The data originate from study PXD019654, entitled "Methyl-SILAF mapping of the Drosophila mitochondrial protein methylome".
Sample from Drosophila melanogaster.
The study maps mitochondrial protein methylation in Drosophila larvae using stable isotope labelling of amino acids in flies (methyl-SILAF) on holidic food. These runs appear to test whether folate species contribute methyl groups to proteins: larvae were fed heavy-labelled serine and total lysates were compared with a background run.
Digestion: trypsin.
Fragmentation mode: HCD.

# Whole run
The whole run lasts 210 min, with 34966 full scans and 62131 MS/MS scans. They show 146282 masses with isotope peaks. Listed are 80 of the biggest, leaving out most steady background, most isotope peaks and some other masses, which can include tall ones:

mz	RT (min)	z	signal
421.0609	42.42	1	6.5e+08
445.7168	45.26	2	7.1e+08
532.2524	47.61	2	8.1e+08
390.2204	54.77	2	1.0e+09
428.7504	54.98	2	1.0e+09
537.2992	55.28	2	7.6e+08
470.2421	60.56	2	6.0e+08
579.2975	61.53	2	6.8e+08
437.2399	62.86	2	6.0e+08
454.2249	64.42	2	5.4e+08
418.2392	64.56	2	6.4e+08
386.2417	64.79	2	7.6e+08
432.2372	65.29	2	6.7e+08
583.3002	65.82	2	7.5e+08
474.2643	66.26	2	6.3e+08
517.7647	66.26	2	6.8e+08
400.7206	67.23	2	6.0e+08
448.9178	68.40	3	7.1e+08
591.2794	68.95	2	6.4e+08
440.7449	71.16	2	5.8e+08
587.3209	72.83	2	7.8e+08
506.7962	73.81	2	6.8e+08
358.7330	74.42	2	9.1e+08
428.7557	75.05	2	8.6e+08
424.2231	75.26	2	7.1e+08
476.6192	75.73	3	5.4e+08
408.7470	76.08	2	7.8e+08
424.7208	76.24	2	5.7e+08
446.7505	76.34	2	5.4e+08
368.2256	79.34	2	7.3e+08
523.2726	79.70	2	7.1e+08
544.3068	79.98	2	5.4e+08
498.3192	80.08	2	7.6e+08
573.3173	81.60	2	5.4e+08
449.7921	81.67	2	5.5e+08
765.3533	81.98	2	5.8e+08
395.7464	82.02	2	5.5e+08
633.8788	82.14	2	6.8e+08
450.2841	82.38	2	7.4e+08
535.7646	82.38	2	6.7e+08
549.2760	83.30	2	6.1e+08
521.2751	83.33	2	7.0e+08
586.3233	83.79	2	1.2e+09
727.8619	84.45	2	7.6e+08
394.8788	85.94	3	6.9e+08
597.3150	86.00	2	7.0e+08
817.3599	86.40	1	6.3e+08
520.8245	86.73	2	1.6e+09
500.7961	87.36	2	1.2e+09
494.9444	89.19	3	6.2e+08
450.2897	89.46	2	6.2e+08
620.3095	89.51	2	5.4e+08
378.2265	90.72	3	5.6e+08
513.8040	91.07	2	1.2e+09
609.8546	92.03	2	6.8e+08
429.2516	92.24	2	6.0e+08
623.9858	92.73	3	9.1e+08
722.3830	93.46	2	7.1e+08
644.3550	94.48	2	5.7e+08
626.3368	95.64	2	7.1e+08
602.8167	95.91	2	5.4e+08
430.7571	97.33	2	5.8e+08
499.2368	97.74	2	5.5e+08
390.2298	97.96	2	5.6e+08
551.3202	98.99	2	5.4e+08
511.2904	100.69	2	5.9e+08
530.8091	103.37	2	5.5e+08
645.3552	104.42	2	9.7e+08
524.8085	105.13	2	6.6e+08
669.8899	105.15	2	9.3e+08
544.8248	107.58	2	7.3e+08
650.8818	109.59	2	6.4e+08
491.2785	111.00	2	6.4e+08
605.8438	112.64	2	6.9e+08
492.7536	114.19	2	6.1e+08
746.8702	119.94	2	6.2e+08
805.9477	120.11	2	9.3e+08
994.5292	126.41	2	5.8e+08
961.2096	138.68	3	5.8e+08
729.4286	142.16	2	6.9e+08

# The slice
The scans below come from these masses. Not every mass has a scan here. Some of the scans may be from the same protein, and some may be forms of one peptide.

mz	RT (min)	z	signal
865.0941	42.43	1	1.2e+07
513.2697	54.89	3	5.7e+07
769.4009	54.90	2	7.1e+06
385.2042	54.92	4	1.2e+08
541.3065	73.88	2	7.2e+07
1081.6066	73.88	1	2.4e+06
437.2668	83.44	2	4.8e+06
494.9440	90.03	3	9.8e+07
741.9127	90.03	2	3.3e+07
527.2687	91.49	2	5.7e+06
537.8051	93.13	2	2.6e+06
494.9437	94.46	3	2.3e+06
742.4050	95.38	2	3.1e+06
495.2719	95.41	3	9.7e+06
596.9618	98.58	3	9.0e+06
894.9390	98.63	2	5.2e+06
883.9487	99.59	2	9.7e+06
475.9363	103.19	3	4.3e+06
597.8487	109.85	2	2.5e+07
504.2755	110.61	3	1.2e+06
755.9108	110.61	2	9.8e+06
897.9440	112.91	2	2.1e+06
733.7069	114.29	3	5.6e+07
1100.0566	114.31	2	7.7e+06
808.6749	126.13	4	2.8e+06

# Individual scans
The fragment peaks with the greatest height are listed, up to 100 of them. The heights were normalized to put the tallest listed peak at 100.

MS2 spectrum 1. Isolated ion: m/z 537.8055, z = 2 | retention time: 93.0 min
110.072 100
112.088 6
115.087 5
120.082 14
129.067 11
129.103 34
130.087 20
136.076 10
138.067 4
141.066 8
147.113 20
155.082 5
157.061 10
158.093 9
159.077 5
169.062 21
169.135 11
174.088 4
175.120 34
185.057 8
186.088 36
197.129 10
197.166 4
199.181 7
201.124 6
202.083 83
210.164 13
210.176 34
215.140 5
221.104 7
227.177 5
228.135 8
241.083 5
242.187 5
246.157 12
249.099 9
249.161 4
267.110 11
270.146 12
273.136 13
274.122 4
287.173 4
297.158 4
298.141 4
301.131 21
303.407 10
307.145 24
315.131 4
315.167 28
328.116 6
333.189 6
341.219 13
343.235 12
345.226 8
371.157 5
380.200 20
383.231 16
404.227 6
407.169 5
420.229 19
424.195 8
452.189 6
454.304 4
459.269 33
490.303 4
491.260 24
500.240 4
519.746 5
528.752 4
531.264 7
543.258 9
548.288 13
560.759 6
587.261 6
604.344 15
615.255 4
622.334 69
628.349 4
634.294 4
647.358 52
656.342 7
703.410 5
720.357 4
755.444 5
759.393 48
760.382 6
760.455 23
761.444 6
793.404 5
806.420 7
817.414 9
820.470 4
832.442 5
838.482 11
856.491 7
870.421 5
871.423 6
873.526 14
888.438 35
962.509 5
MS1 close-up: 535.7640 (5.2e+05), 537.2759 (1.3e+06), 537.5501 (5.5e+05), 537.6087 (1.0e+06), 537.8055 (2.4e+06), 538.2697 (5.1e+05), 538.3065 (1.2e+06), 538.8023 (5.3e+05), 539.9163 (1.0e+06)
Peak identities:
147.113: y1
307.145: y2
420.229: y3
548.288: y4
647.358: y5
873.526: y7
202.083: b2
315.167: b3
129.103: y1-H2O
130.087: y1-NH3
531.264: y4-NH3
856.491: y7-NH3
185.057: b2-NH3
297.158: b3-H2O
298.141: b3-NH3
174.088: a2
287.173: a3
341.219: NLI internal
454.304: LIVQ internal
Sequence: SNLIVQLC(cam)K
Match confidence: 99%

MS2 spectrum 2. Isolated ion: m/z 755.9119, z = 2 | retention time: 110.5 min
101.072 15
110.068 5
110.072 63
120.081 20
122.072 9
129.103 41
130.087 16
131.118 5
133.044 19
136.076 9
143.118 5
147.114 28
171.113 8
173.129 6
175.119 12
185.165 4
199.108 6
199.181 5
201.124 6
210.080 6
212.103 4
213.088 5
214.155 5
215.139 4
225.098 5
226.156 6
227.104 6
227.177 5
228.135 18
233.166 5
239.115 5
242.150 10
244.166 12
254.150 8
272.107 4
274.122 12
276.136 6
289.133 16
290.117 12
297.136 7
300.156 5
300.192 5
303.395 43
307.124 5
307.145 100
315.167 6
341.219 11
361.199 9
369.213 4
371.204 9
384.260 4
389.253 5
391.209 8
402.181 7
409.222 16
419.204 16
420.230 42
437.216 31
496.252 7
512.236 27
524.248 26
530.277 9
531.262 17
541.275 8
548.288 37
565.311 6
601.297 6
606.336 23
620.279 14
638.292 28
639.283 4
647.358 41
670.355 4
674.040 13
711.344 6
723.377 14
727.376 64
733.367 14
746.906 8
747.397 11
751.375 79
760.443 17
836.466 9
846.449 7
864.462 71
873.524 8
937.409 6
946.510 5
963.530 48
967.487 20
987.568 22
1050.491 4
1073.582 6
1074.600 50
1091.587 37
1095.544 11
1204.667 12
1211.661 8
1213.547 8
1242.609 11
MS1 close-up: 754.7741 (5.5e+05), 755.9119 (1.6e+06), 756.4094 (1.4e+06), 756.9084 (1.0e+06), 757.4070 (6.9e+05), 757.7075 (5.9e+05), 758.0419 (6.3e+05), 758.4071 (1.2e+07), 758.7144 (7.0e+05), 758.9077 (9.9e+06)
Relative to scan 1, the neutral mass is about 436.21 Da heavier. The peaks in common include that scan's y1, y2, y3, y4, y5 and y7. Shifted by that mass: scan 1's b2 to 638.292 (b6 here), b3 to 751.375 (b7 here).
Peak identities:
147.114: y1
307.145: y2
420.230: y3
548.288: y4
647.358: y5
760.443: y6
873.524: y7
987.568: y8
1074.600: y9
1211.661: y10
606.336: y10++
199.108: b2
300.156: b3
437.216: b4
524.248: b5
638.292: b6
751.375: b7
864.462: b8
963.530: b9
1091.587: b10
1204.667: b11
129.103: y1-H2O
130.087: y1-NH3
289.133: y2-H2O
290.117: y2-NH3
530.277: y4-H2O
531.262: y4-NH3
419.204: b4-H2O
620.279: b6-H2O
733.367: b7-H2O
846.449: b8-H2O
946.510: b9-NH3
1073.582: b10-H2O
171.113: a2
409.222: a4
496.252: a5
723.377: a7
836.466: a8
746.906: prec-H2O++
747.397: prec-NH3++
199.181: LI-CO internal
214.155: QL-CO internal
225.098: HS internal
227.177: LI internal
228.135: NL internal
239.115: TH internal
242.150: QL internal
274.122: LC(cam) internal
315.167: SNL internal
341.219: NLI internal
402.181: QLC(cam) internal
101.072: immonium Q
110.072: immonium H
133.044: immonium C(cam)
Sequence: (fo)-IGTHSNLIVQLC(cam)K
Match confidence: 90%

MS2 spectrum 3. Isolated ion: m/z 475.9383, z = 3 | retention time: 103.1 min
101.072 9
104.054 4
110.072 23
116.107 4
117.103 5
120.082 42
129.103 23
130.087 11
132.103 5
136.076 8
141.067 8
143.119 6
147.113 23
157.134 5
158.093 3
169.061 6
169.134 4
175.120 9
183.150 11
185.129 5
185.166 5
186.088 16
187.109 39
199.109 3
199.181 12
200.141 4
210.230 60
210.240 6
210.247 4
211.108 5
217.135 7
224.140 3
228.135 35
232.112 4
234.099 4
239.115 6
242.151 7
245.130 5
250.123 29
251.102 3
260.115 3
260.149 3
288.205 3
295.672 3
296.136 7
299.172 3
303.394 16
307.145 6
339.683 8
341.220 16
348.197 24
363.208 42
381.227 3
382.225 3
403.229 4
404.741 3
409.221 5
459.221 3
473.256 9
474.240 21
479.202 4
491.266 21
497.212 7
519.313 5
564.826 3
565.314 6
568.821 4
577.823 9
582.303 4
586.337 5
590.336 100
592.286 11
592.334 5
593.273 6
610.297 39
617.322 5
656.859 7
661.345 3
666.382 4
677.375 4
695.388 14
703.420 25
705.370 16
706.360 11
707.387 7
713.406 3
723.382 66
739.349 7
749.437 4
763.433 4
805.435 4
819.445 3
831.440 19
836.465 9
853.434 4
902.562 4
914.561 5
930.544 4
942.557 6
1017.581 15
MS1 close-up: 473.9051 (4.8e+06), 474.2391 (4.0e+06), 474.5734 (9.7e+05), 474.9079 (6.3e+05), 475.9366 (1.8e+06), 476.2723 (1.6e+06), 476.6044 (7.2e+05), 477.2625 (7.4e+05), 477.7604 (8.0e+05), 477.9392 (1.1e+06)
Peak identities:
147.113: y1
250.123: y2
363.208: y3
491.266: y4
590.336: y5
295.672: y5++
703.420: y6
930.544: y8
1017.581: y9
577.823: y10++
656.859: y12++
409.221: b4
610.297: b6
723.382: b7
836.465: b8
129.103: y1-H2O
130.087: y1-NH3
232.112: y2-H2O
473.256: y4-H2O
474.240: y4-NH3
568.821: y10-H2O++
592.286: b6-H2O
593.273: b6-NH3
705.370: b7-H2O
706.360: b7-NH3
819.445: b8-NH3
143.119: a2
381.227: a4
582.303: a6
695.388: a7
713.406: prec++
200.141: NL-CO internal
228.135: NL internal
239.115: TH internal
242.151: QL internal
296.136: GTH internal
341.220: NLI internal
101.072: immonium Q
110.072: immonium H
Sequence: IGTHSNLIVQLCK
Match confidence: 99%

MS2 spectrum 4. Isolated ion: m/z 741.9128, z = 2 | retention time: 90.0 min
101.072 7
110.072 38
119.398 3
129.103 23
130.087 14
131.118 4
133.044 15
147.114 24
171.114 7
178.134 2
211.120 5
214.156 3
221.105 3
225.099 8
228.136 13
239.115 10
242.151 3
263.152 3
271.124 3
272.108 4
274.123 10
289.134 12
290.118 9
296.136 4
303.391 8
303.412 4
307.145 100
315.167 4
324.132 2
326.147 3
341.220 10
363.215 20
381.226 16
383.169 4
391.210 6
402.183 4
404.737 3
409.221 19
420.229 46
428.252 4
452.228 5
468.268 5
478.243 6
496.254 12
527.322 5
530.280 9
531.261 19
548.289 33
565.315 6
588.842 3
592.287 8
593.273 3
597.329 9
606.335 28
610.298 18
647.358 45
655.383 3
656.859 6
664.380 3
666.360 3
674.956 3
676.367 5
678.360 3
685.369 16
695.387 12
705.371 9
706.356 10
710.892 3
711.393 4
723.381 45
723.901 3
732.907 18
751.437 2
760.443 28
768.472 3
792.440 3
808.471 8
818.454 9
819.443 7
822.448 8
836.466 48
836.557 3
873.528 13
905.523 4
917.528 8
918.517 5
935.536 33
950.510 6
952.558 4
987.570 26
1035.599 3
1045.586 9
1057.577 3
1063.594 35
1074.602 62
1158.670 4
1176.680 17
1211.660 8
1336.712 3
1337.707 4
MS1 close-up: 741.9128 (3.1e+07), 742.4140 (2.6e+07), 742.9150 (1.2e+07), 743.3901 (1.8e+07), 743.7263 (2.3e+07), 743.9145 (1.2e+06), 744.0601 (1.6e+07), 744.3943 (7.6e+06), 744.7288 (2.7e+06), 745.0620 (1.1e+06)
Against scan 3, this peptide measures about 57.02 Da heavier. Shared peaks include that scan's b4, b6, b7, b8 and y1. Moved by the same mass: scan 3's y2 to 307.145, y3 to 420.229, y4 to 548.289, y5 to 647.358, y6 to 760.443.
Peak identities:
147.114: y1
307.145: y2
420.229: y3
548.289: y4
647.358: y5
760.443: y6
873.528: y7
987.570: y8
1074.602: y9
1211.660: y10
606.335: y10++
656.859: y11++
685.369: y12++
171.114: b2
409.221: b4
496.254: b5
610.298: b6
723.381: b7
836.466: b8
935.536: b9
468.268: b9++
1063.594: b10
1176.680: b11
588.842: b11++
1336.712: b12
129.103: y1-H2O
130.087: y1-NH3
289.134: y2-H2O
290.118: y2-NH3
530.280: y4-H2O
531.261: y4-NH3
1057.577: y9-NH3
597.329: y10-H2O++
676.367: y12-H2O++
391.210: b4-H2O
478.243: b5-H2O
592.287: b6-H2O
593.273: b6-NH3
705.371: b7-H2O
706.356: b7-NH3
818.454: b8-H2O
819.443: b8-NH3
917.528: b9-H2O
918.517: b9-NH3
1045.586: b10-H2O
1158.670: b11-H2O
381.226: a4
695.387: a7
808.471: a8
1035.599: a10
732.907: prec-H2O++
211.120: TH-CO internal
214.156: QL-CO internal
221.105: TH-H2O internal
225.099: HS internal
228.136: NL internal
239.115: TH internal
242.151: QL internal
274.123: LC(cam) internal
296.136: GTH internal
315.167: SNL internal
326.147: THS internal
341.220: NLI internal
383.169: GTHS internal
402.183: QLC(cam) internal
428.252: SNLI internal
452.228: HSNL internal
101.072: immonium Q
110.072: immonium H
133.044: immonium C(cam)
1337.707: b12 iso1
Sequence: IGTHSNLIVQLC(cam)K
Match confidence: 99%

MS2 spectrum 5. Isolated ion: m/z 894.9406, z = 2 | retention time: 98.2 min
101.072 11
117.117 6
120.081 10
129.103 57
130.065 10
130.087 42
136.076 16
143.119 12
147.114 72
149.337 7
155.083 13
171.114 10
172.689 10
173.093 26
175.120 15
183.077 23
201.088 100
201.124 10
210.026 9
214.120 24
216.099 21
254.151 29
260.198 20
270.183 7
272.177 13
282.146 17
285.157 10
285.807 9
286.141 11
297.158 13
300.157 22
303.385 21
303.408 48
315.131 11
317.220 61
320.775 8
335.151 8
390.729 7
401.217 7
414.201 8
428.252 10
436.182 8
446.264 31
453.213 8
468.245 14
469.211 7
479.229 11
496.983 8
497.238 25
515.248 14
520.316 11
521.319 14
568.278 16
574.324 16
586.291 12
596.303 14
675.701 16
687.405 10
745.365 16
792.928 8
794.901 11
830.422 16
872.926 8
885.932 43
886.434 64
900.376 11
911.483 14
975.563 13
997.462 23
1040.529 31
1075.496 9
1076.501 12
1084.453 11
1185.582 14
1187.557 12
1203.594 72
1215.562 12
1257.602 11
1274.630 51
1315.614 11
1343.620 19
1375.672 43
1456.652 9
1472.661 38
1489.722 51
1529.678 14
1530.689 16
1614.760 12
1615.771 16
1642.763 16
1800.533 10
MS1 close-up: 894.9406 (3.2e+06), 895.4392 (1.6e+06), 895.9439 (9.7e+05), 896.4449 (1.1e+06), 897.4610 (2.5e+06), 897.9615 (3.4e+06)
Peak identities:
147.114: y1
260.198: y2
317.220: y3
446.264: y4
574.324: y5
687.405: y6
1040.529: y9
1203.594: y10
1274.630: y11
1375.672: y12
1489.722: y13
745.365: y13++
794.901: y14++
830.422: y15++
201.088: b2
300.157: b3
414.201: b4
515.248: b5
586.291: b6
900.376: b8
1215.562: b11
1343.620: b12
1472.661: b13
1529.678: b14
1642.763: b15
129.103: y1-H2O
130.087: y1-NH3
428.252: y4-H2O
1185.582: y10-H2O
1257.602: y11-NH3
183.077: b2-H2O
282.146: b3-H2O
497.238: b5-H2O
568.278: b6-H2O
1084.453: b10-H2O
173.093: a2
1187.557: a11
1315.614: a12
1614.760: a15
885.932: prec-H2O++
886.434: prec-NH3++
143.119: AV-CO internal
171.114: AV internal
214.120: VN internal
216.099: NT internal
285.157: AVN internal
315.131: QEG internal
101.072: immonium Q
136.076: immonium Y
1530.689: b14 iso1
1615.771: a15 iso1
Sequence: EAVNTAYETTLQEGLK with a sodium ion in place of a proton (+21.982 Da); the site is not settled
Match confidence: 90%

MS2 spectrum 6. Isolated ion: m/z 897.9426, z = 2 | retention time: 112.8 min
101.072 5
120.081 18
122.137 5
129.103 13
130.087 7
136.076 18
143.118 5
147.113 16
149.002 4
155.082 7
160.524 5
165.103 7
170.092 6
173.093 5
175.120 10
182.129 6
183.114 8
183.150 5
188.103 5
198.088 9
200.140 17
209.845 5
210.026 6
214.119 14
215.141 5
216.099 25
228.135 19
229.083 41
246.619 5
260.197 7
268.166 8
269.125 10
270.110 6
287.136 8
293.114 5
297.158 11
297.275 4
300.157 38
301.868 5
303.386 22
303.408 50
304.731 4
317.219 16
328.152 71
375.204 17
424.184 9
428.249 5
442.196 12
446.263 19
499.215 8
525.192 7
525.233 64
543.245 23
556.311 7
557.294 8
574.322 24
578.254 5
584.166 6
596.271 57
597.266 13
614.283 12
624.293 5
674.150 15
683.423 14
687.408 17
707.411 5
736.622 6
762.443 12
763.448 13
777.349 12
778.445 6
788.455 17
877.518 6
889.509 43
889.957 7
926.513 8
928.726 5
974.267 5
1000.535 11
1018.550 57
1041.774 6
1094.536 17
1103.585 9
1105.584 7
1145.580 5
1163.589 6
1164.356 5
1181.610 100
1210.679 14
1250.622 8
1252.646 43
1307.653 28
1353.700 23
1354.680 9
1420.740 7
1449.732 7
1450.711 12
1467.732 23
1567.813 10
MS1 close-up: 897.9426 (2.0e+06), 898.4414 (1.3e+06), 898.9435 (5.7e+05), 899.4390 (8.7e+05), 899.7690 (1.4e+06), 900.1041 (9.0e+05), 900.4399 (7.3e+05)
Against scan 5, this peptide measures about 6.00 Da heavier. The peaks in common include scan 5's y1, y2, y3, y4, y5 and y6.
Peak identities:
147.113: y1
260.197: y2
317.219: y3
446.263: y4
574.322: y5
687.408: y6
788.455: y7
889.509: y8
1018.550: y9
1181.610: y10
1252.646: y11
1353.700: y12
1467.732: y13
229.083: b2
328.152: b3
442.196: b4
543.245: b5
614.283: b6
777.349: b7
129.103: y1-H2O
130.087: y1-NH3
428.249: y4-H2O
556.311: y5-H2O
557.294: y5-NH3
1000.535: y9-H2O
1163.589: y10-H2O
1449.732: y13-H2O
1450.711: y13-NH3
424.184: b4-H2O
525.233: b5-H2O
596.271: b6-H2O
300.157: a3
155.082: TA-H2O internal
173.093: TA internal
188.103: NT-CO internal
198.088: NT-H2O internal
214.119: VN internal
215.141: TL internal
216.099: NT internal
269.125: NTA-H2O internal
287.136: NTA internal
293.114: YE internal
101.072: immonium Q
136.076: immonium Y
Sequence: (fo)-EAVNTAYETTLQEGLK
Match confidence: 90%

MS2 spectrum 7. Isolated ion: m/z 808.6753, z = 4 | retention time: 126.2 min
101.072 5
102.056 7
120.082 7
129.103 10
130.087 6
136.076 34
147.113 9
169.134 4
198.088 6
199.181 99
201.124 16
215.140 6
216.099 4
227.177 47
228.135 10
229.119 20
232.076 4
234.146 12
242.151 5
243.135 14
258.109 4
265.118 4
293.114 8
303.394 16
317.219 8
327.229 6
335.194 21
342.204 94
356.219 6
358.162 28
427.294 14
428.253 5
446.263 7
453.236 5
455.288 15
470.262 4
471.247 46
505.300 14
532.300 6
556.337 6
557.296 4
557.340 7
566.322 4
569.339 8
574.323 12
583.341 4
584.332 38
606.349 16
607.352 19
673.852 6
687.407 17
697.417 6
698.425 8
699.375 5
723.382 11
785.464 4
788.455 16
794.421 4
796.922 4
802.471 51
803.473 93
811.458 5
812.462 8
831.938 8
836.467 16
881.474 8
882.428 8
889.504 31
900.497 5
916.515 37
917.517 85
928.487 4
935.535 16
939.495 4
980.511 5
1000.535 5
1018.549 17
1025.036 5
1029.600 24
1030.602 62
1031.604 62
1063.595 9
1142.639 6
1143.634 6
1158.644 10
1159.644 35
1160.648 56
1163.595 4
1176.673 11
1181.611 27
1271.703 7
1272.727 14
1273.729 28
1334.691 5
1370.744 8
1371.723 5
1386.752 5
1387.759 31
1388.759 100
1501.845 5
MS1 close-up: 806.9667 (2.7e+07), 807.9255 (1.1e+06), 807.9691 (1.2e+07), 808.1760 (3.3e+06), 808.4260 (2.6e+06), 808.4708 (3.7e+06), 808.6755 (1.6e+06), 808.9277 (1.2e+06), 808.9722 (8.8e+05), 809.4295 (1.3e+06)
Peak identities:
147.113: y1
317.219: y3
446.263: y4
574.323: y5
687.407: y6
788.455: y7
889.504: y8
1018.549: y9
1181.611: y10
723.382: b7
836.467: b8
935.535: b9
1063.595: b10
532.300: b10++
1176.673: b11
939.495: b17++
129.103: y1-H2O
130.087: y1-NH3
428.253: y4-H2O
557.296: y5-NH3
1000.535: y9-H2O
1163.595: y10-H2O
917.517: b9-H2O
1159.644: b11-NH3
101.072: immonium Q
102.056: immonium E
136.076: immonium Y
1160.648: b11-NH3 iso1
Sequence: IGTHSNLIVQLC(cam)KEAVNTAYETTLQEGLK selected as M+1
Match confidence: 65%
Alternative assignments: IGTHSNLIVQLC(cam)KEAVN(deam)TAYETTLQEGLK, 35%
The 1 Da shift has two readings: isotope or deamidation.

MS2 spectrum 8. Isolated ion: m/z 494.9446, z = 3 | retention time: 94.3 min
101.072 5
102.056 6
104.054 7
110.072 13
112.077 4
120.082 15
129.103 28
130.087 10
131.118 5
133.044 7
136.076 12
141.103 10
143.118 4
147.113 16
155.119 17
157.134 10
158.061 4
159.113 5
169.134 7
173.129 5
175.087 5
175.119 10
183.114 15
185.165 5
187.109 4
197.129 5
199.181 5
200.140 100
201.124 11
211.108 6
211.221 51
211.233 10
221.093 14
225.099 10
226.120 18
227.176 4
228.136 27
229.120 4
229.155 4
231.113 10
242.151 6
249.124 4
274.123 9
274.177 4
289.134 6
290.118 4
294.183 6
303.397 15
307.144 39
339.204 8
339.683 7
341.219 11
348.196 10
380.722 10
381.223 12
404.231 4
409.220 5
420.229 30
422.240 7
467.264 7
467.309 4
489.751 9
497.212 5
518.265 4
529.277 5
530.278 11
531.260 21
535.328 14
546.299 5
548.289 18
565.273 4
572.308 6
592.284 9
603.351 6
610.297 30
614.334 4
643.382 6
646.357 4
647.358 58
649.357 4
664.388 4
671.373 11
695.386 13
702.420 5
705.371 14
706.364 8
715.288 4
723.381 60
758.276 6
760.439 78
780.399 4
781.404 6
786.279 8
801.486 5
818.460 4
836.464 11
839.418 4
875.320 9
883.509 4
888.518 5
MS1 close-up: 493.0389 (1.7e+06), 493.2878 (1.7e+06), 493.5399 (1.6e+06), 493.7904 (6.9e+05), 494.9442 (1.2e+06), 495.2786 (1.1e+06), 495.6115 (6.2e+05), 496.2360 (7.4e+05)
Same neutral mass as scan 4, at another charge, but 4 min later. Recurring here: scan 4's b7, b8, y1, y2, y3, y4, y5 and y6.
Peak identities:
147.113: y1
307.144: y2
420.229: y3
548.289: y4
647.358: y5
760.439: y6
380.722: y6++
409.220: b4
610.297: b6
723.381: b7
836.464: b8
129.103: y1-H2O
130.087: y1-NH3
289.134: y2-H2O
290.118: y2-NH3
530.278: y4-H2O
531.260: y4-NH3
592.284: b6-H2O
705.371: b7-H2O
818.460: b8-H2O
143.118: a2
381.223: a4
695.386: a7
341.219: NLI internal
101.072: immonium Q
110.072: immonium H
133.044: immonium C(cam)
Sequence: IGTHSNLIVQLC(cam)K
Match confidence: 99%

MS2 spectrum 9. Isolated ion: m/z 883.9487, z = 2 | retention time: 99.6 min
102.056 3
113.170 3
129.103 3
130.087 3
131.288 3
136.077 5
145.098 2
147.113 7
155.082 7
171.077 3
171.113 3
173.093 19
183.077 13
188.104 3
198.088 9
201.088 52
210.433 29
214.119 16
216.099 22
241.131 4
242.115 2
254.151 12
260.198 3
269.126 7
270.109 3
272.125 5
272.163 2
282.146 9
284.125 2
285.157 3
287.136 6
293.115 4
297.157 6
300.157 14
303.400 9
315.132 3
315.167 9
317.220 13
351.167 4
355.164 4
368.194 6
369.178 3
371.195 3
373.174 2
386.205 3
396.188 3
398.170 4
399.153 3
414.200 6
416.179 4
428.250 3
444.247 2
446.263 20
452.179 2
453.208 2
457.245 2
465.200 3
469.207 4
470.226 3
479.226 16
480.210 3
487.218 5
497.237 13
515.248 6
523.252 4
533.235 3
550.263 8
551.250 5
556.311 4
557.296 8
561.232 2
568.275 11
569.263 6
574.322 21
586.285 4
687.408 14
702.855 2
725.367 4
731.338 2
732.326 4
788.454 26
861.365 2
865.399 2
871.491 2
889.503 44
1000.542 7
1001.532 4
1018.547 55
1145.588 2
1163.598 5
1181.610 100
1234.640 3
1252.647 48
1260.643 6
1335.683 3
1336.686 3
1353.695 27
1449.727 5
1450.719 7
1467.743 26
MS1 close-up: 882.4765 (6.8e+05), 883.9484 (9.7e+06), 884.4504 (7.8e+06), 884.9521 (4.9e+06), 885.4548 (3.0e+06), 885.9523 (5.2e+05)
Against scan 5, this peptide measures about 21.98 Da lighter. Shared peaks include that scan's b5, b6, y1, y2, y3, y4, y5 and y6. Shifted by that mass: scan 5's y9 to 1018.547, y10 to 1181.610, y11 to 1252.647, y12 to 1353.695, y13 to 1467.743.
Peak identities:
147.113: y1
260.198: y2
317.220: y3
446.263: y4
574.322: y5
687.408: y6
788.454: y7
889.503: y8
1018.547: y9
1181.610: y10
1252.647: y11
1353.695: y12
1467.743: y13
201.088: b2
300.157: b3
414.200: b4
515.248: b5
586.285: b6
129.103: y1-H2O
130.087: y1-NH3
428.250: y4-H2O
556.311: y5-H2O
557.296: y5-NH3
871.491: y8-H2O
1000.542: y9-H2O
1163.598: y10-H2O
1234.640: y11-H2O
1335.683: y12-H2O
1449.727: y13-H2O
1450.719: y13-NH3
725.367: y13-H2O++
183.077: b2-H2O
282.146: b3-H2O
396.188: b4-H2O
497.237: b5-H2O
568.275: b6-H2O
569.263: b6-NH3
731.338: b7-H2O
732.326: b7-NH3
861.365: b8-NH3
102.056: a1
173.093: a2
272.163: a3
386.205: a4
171.113: AV internal
188.104: NT-CO internal
198.088: NT-H2O internal
214.119: VN internal
216.099: NT internal
269.126: NTA-H2O internal
285.157: AVN internal
287.136: NTA internal
293.115: YE internal
297.157: VNT-H2O internal
315.132: QEG internal
315.167: VNT internal
371.195: LQE internal
444.247: TTLQ internal
465.200: TAYE internal
136.077: immonium Y
1336.686: y12-H2O iso1
Sequence: EAVNTAYETTLQEGLK
Match confidence: 99%

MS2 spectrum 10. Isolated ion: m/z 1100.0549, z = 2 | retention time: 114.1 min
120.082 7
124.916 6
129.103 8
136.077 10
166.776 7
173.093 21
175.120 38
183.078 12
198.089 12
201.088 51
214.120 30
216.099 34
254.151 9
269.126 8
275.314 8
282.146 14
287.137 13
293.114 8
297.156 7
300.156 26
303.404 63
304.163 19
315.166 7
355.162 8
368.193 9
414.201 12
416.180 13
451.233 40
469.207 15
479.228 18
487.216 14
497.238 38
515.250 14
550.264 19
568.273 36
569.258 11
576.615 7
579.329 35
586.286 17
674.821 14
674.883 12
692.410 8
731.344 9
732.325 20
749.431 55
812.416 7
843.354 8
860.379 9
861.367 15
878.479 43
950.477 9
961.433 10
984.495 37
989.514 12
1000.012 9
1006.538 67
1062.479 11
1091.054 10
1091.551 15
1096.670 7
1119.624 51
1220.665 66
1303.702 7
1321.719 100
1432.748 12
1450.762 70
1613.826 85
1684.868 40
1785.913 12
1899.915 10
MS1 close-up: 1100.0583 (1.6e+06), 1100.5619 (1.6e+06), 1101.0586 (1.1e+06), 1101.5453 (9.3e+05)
Compared with scan 9, this peptide measures about 432.21 Da heavier. The peaks in common include that scan's b2, b3, b4, b5 and b6. Shifted by that mass: that scan's y1 to 579.329 (y4 here), y2 to 692.410 (y5 here), y3 to 749.431 (y6 here), y4 to 878.479 (y7 here), y5 to 1006.538 (y8 here).
Peak identities:
175.120: y1
304.163: y2
451.233: y3
579.329: y4
692.410: y5
749.431: y6
878.479: y7
1006.538: y8
1119.624: y9
1220.665: y10
1321.719: y11
1450.762: y12
1613.826: y13
1684.868: y14
1785.913: y15
950.477: y16++
1000.012: y17++
201.088: b2
300.156: b3
414.201: b4
515.250: b5
586.286: b6
287.137: y2-NH3
989.514: y8-NH3
1303.702: y11-H2O
1432.748: y12-H2O
183.078: b2-H2O
282.146: b3-H2O
497.238: b5-H2O
568.273: b6-H2O
569.258: b6-NH3
731.344: b7-H2O
732.325: b7-NH3
860.379: b8-H2O
861.367: b8-NH3
961.433: b9-H2O
1062.479: b10-H2O
173.093: a2
1091.054: prec-H2O++
1091.551: prec-NH3++
198.089: NT-H2O internal
214.120: VN internal
216.099: NT internal
293.114: YE internal
297.156: VNT-H2O internal
315.166: VNT internal
120.082: immonium F
136.077: immonium Y
Sequence: EAVNTAYETTLQEGLKFER
Match confidence: 99%

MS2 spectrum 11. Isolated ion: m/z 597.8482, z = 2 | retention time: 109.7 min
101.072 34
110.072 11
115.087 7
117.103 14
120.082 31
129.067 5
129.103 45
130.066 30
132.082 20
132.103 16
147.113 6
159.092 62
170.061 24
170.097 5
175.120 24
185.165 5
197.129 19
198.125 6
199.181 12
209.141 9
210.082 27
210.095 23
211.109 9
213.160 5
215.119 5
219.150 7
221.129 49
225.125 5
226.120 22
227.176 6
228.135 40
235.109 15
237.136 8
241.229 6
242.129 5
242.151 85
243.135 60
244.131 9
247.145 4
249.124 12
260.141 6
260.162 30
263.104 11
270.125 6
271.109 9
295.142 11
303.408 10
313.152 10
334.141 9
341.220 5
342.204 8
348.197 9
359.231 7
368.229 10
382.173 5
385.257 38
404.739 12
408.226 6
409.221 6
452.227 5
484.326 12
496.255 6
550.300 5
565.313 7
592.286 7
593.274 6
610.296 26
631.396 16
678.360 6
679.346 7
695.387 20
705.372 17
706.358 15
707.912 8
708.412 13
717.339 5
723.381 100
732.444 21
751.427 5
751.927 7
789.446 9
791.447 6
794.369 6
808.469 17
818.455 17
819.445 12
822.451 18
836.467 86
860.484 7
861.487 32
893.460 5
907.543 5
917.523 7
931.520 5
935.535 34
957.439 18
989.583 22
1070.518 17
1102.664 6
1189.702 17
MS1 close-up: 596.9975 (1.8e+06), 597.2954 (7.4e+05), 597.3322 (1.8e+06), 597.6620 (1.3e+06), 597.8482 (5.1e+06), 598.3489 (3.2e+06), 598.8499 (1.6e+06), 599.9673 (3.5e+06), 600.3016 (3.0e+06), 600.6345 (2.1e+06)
Against scan 3, the neutral mass is about 231.11 Da lighter. The peaks in common include scan 3's b4, b6, b7 and b8. Moved by the same mass: scan 3's y4 to 260.162 (y2 here), y5 to 359.231 (y3 here).
Peak identities:
132.103: y1
260.162: y2
359.231: y3
409.221: b4
496.255: b5
610.296: b6
723.381: b7
836.467: b8
935.535: b9
242.151: y2-H2O
243.135: y2-NH3
341.220: y3-H2O
342.204: y3-NH3
592.286: b6-H2O
593.274: b6-NH3
705.372: b7-H2O
706.358: b7-NH3
818.455: b8-H2O
819.445: b8-NH3
917.523: b9-H2O
695.387: a7
808.469: a8
907.543: a9
452.227: HSNL internal
101.072: immonium Q
110.072: immonium H
Sequence: IGTHSNLIVQL
Match confidence: 99%

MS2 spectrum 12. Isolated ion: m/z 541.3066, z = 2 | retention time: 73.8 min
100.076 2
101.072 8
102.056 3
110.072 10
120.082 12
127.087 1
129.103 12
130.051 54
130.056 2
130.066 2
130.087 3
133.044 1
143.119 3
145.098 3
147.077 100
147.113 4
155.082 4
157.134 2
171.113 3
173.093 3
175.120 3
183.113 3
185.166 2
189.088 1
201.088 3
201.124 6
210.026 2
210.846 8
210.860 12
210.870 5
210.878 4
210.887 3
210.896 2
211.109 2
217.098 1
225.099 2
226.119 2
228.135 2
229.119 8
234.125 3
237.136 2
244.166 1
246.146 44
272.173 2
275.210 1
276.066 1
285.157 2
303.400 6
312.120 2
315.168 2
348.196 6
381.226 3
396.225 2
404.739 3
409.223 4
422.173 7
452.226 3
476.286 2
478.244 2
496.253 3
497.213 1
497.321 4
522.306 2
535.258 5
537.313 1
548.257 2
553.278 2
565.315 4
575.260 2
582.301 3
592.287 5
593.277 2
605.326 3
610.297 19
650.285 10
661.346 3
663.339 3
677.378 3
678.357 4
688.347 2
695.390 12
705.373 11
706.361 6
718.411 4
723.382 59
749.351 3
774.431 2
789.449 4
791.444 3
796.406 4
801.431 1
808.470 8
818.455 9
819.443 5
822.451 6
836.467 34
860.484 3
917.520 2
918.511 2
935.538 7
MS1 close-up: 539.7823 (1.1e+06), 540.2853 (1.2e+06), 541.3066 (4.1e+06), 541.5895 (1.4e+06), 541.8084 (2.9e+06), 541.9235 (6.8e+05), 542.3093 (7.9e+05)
Compared with scan 11, the neutral mass is about 113.08 Da lighter. The peaks in common include scan 11's b4, b5, b6, b7, b8 and b9. Moved by the same mass: that scan's y2 to 147.077 (y1 here), y3 to 246.146 (y2 here).
Peak identities:
147.077: y1
246.146: y2
171.113: b2
409.223: b4
496.253: b5
610.297: b6
723.382: b7
836.467: b8
935.538: b9
130.051: y1-NH3
228.135: y2-H2O
229.119: y2-NH3
478.244: b5-H2O
592.287: b6-H2O
593.277: b6-NH3
705.373: b7-H2O
706.361: b7-NH3
818.455: b8-H2O
819.443: b8-NH3
917.520: b9-H2O
918.511: b9-NH3
143.119: a2
244.166: a3
381.226: a4
582.301: a6
695.390: a7
808.470: a8
225.099: HS internal
315.168: SNL internal
452.226: HSNL internal
101.072: immonium Q
110.072: immonium H
Sequence: IGTHSNLIVQ
Match confidence: 99%

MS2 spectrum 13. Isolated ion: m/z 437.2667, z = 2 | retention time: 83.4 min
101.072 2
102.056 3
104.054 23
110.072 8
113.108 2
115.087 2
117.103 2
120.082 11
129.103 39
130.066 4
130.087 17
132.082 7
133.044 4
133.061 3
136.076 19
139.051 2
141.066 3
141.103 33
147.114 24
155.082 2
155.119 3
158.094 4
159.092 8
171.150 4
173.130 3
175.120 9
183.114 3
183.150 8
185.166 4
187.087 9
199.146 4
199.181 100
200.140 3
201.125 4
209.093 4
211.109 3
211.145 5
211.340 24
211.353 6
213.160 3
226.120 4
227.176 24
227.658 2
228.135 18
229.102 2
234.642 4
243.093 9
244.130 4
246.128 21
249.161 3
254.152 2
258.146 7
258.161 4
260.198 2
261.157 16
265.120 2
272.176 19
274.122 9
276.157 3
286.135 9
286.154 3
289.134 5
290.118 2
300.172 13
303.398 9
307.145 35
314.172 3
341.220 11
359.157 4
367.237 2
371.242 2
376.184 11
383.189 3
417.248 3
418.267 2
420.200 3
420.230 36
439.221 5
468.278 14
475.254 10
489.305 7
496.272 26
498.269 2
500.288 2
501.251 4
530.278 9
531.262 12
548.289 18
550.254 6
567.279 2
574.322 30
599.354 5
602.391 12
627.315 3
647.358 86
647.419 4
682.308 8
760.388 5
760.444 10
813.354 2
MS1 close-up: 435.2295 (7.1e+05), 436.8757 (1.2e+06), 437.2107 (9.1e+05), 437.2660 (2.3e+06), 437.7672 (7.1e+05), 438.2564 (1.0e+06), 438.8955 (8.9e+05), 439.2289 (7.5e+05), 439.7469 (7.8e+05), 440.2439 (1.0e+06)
Against scan 1, the neutral mass is about 201.08 Da lighter. The peaks in common include scan 1's y1, y2, y3, y4 and y5.
Peak identities:
147.114: y1
307.145: y2
420.230: y3
548.289: y4
647.358: y5
760.444: y6
227.176: b2
129.103: y1-H2O
130.087: y1-NH3
289.134: y2-H2O
290.118: y2-NH3
530.278: y4-H2O
531.262: y4-NH3
199.181: a2
341.220: IVQ internal
501.251: VQLC(cam) internal
101.072: immonium Q
133.044: immonium C(cam)
Sequence: LIVQLC(cam)K
Match confidence: 99%

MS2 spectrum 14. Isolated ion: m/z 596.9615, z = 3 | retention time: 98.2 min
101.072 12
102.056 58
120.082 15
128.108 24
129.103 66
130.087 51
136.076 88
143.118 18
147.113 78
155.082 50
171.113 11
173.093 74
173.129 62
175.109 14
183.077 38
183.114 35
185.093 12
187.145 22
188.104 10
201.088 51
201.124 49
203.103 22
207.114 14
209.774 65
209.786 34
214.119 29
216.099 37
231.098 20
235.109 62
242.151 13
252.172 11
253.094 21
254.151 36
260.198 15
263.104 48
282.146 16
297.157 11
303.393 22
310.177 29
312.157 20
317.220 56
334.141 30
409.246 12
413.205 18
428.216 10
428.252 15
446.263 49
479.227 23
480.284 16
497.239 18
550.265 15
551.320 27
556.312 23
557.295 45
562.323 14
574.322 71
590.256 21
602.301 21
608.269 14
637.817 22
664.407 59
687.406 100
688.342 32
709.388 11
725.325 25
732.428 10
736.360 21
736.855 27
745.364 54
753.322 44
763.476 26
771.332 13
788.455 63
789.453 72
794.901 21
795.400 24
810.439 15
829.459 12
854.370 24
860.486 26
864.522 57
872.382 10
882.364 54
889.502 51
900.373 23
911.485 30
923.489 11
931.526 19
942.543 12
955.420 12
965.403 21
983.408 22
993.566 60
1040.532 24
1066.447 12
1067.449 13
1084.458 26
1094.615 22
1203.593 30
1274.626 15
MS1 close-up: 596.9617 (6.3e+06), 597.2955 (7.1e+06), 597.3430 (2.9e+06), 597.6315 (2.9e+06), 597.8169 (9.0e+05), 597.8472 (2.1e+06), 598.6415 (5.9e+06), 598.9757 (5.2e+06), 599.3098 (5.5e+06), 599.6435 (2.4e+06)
The same neutral mass as scan 5, in a different charge state and at about the same time. Recurring here: scan 5's y4, y5, y6, y9, y10, y11, y13++ and y14++.
Peak identities:
147.113: y1
260.198: y2
317.220: y3
446.263: y4
574.322: y5
687.406: y6
788.455: y7
889.502: y8
1040.532: y9
1203.593: y10
602.301: y10++
1274.626: y11
637.817: y11++
688.342: y12++
745.364: y13++
794.901: y14++
201.088: b2
900.373: b8
129.103: y1-H2O
130.087: y1-NH3
428.252: y4-H2O
556.312: y5-H2O
557.295: y5-NH3
736.360: y13-H2O++
736.855: y13-NH3++
183.077: b2-H2O
282.146: b3-H2O
497.239: b5-H2O
882.364: b8-H2O
983.408: b9-H2O
1084.458: b10-H2O
102.056: a1
173.093: a2
872.382: a8
143.118: AV-CO internal
171.113: AV internal
175.109: TT-CO internal
185.093: TT-H2O internal
188.104: NT-CO internal
203.103: TT internal
207.114: AY-CO internal
214.119: VN internal
216.099: NT internal
235.109: AY internal
242.151: LQ internal
428.216: LQEG internal
101.072: immonium Q
136.076: immonium Y
795.400: y14++ iso1
Sequence: EAVNTAYETTLQEGLK plus a sodium ion in place of a proton (+21.982 Da), site not determined
Match confidence: 90%

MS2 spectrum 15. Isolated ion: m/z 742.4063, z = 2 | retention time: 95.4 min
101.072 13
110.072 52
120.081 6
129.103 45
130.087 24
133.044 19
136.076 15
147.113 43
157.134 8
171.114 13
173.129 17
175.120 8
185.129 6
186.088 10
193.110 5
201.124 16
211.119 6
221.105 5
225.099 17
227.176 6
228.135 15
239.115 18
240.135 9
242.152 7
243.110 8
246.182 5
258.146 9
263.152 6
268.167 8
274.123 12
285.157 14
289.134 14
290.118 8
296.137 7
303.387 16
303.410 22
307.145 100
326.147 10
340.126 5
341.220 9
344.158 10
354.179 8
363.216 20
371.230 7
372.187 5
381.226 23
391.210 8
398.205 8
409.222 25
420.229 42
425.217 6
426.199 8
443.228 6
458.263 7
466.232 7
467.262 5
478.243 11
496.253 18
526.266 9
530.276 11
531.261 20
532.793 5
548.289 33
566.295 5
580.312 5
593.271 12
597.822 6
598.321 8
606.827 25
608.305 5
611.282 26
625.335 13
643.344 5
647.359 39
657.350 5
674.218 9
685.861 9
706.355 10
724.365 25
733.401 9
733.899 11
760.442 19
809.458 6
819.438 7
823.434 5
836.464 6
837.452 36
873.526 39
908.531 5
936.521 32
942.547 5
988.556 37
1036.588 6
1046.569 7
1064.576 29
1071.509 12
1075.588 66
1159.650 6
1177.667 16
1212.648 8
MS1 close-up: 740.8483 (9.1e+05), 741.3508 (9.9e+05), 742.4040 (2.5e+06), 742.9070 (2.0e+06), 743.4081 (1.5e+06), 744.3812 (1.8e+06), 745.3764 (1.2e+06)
Relative to scan 8, the neutral mass is about 0.99 Da heavier. Recurring here: scan 8's b4, y1, y2, y3, y4, y5 and y6. Shifted by that mass: that scan's b6 to 611.282, b7 to 724.365, b8 to 837.452.
Peak identities:
147.113: y1
307.145: y2
420.229: y3
548.289: y4
647.359: y5
760.442: y6
873.526: y7
988.556: y8
1075.588: y9
1212.648: y10
606.827: y10++
657.350: y11++
685.861: y12++
171.114: b2
409.222: b4
496.253: b5
611.282: b6
724.365: b7
837.452: b8
936.521: b9
1064.576: b10
532.793: b10++
1177.667: b11
129.103: y1-H2O
130.087: y1-NH3
289.134: y2-H2O
290.118: y2-NH3
530.276: y4-H2O
531.261: y4-NH3
597.822: y10-H2O++
391.210: b4-H2O
478.243: b5-H2O
593.271: b6-H2O
706.355: b7-H2O
819.438: b8-H2O
1046.569: b10-H2O
1159.650: b11-H2O
381.226: a4
809.458: a8
908.531: a9
1036.588: a10
733.401: prec-H2O++
211.119: TH-CO internal
221.105: TH-H2O internal
225.099: HS internal
227.176: LI internal
228.135: VQ internal
239.115: TH internal
242.152: QL internal
274.123: LC(cam) internal
296.137: GTH internal
326.147: THS internal
340.126: HSN(deam) internal
341.220: IVQ internal
101.072: immonium Q
110.072: immonium H
133.044: immonium C(cam)
598.321: y10-H2O++ iso1
733.899: prec-H2O++ iso1
Sequence: IGTHSN(deam)LIVQLC(cam)K
Match confidence: 99%

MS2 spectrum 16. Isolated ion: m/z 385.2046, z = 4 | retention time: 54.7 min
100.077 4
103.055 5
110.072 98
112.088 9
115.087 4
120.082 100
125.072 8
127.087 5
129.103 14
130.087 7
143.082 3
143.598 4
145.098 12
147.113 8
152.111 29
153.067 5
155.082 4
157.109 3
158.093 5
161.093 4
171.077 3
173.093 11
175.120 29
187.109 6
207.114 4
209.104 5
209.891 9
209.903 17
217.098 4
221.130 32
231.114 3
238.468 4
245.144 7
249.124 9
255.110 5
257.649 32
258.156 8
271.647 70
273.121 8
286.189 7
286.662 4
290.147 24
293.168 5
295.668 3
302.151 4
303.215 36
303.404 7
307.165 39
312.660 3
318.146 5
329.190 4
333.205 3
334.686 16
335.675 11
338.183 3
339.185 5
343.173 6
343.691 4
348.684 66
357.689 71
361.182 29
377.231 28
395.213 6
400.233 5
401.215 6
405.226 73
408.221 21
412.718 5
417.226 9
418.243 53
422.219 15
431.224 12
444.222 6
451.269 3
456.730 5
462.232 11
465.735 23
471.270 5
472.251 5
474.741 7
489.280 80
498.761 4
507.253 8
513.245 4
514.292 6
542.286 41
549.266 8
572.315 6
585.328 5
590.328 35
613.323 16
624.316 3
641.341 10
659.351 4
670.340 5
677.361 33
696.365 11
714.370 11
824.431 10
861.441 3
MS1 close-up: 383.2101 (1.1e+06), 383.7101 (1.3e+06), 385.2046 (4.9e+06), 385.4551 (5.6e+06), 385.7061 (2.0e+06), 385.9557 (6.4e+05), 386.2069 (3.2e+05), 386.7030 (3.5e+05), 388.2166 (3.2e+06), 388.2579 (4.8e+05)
Peak identities:
147.113: y1
303.215: y2
152.111: y2++
418.243: y3
489.280: y4
245.144: y4++
590.328: y5
295.668: y5++
677.361: y6
339.185: y6++
824.431: y7
412.718: y7++
498.761: y9++
258.156: b2
405.226: b3
542.286: b4
271.647: b4++
613.323: b5
307.165: b5++
714.370: b6
357.689: b6++
861.441: b7
431.224: b7++
474.741: b8++
129.103: y1-H2O
130.087: y1-NH3
286.189: y2-NH3
143.598: y2-NH3++
400.233: y3-H2O
401.215: y3-NH3
471.270: y4-H2O
472.251: y4-NH3
572.315: y5-H2O
286.662: y5-H2O++
659.351: y6-H2O
696.365: b6-H2O
348.684: b6-H2O++
422.219: b7-H2O++
465.735: b8-H2O++
377.231: a3
514.292: a4
585.328: a5
145.098: AT-CO internal
155.082: AT-H2O internal
173.093: AT internal
209.104: HA internal
221.130: TF-CO internal
231.114: TF-H2O internal
249.124: TF internal
343.173: ADR internal
444.222: TADR internal
110.072: immonium H
112.088: immonium R-NH3
120.082: immonium F
Sequence: RTFHATFSTADRK
Match confidence: 99%

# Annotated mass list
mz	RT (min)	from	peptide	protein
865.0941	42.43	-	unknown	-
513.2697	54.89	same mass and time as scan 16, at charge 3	RTFHATFSTADRK	Echs1
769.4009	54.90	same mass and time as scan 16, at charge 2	RTFHATFSTADRK	Echs1
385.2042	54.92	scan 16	RTFHATFSTADRK	Echs1
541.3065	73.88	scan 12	IGTHSNLIVQ	Echs1
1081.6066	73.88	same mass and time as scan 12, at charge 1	IGTHSNLIVQ	Echs1
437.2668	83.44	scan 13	LIVQLC(cam)K	Echs1
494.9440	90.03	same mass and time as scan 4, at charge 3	IGTHSNLIVQLC(cam)K	Echs1
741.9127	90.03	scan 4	IGTHSNLIVQLC(cam)K	Echs1
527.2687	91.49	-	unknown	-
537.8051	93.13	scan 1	SNLIVQLC(cam)K	Echs1
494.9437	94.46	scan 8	IGTHSNLIVQLC(cam)K	Echs1
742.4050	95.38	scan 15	IGTHSN(deam)LIVQLC(cam)K	Echs1
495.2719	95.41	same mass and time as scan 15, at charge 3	IGTHSN(deam)LIVQLC(cam)K	Echs1
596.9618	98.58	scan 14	EAVNTAYETTLQEGLK, carrying a sodium ion in place of a proton (+21.982 Da) at an undetermined site	Echs1
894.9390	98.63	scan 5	EAVNTAYETTLQEGLK + a sodium ion in place of a proton (+21.982 Da) (site open)	Echs1
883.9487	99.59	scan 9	EAVNTAYETTLQEGLK	Echs1
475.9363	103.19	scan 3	IGTHSNLIVQLCK	Echs1
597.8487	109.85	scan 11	IGTHSNLIVQL	Echs1
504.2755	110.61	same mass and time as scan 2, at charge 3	(fo)-IGTHSNLIVQLC(cam)K	Echs1
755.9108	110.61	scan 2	(fo)-IGTHSNLIVQLC(cam)K	Echs1
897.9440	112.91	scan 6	(fo)-EAVNTAYETTLQEGLK	Echs1
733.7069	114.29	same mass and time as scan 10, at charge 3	EAVNTAYETTLQEGLKFER	Echs1
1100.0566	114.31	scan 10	EAVNTAYETTLQEGLKFER	Echs1
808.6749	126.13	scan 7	IGTHSNLIVQLC(cam)KEAVNTAYETTLQEGLK selected as M+1 (uncertain)	Echs1

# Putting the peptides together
- Scans 1, 2, 3, 4, 5, 6, 7, 8, 9, 10, 11, 12, 13, 14, 15 and 16: 9 peptides of Probable enoyl-CoA hydratase, mitochondrial (Echs1, Q7JR58). These scans cover residues 234-278 of its 295 residues.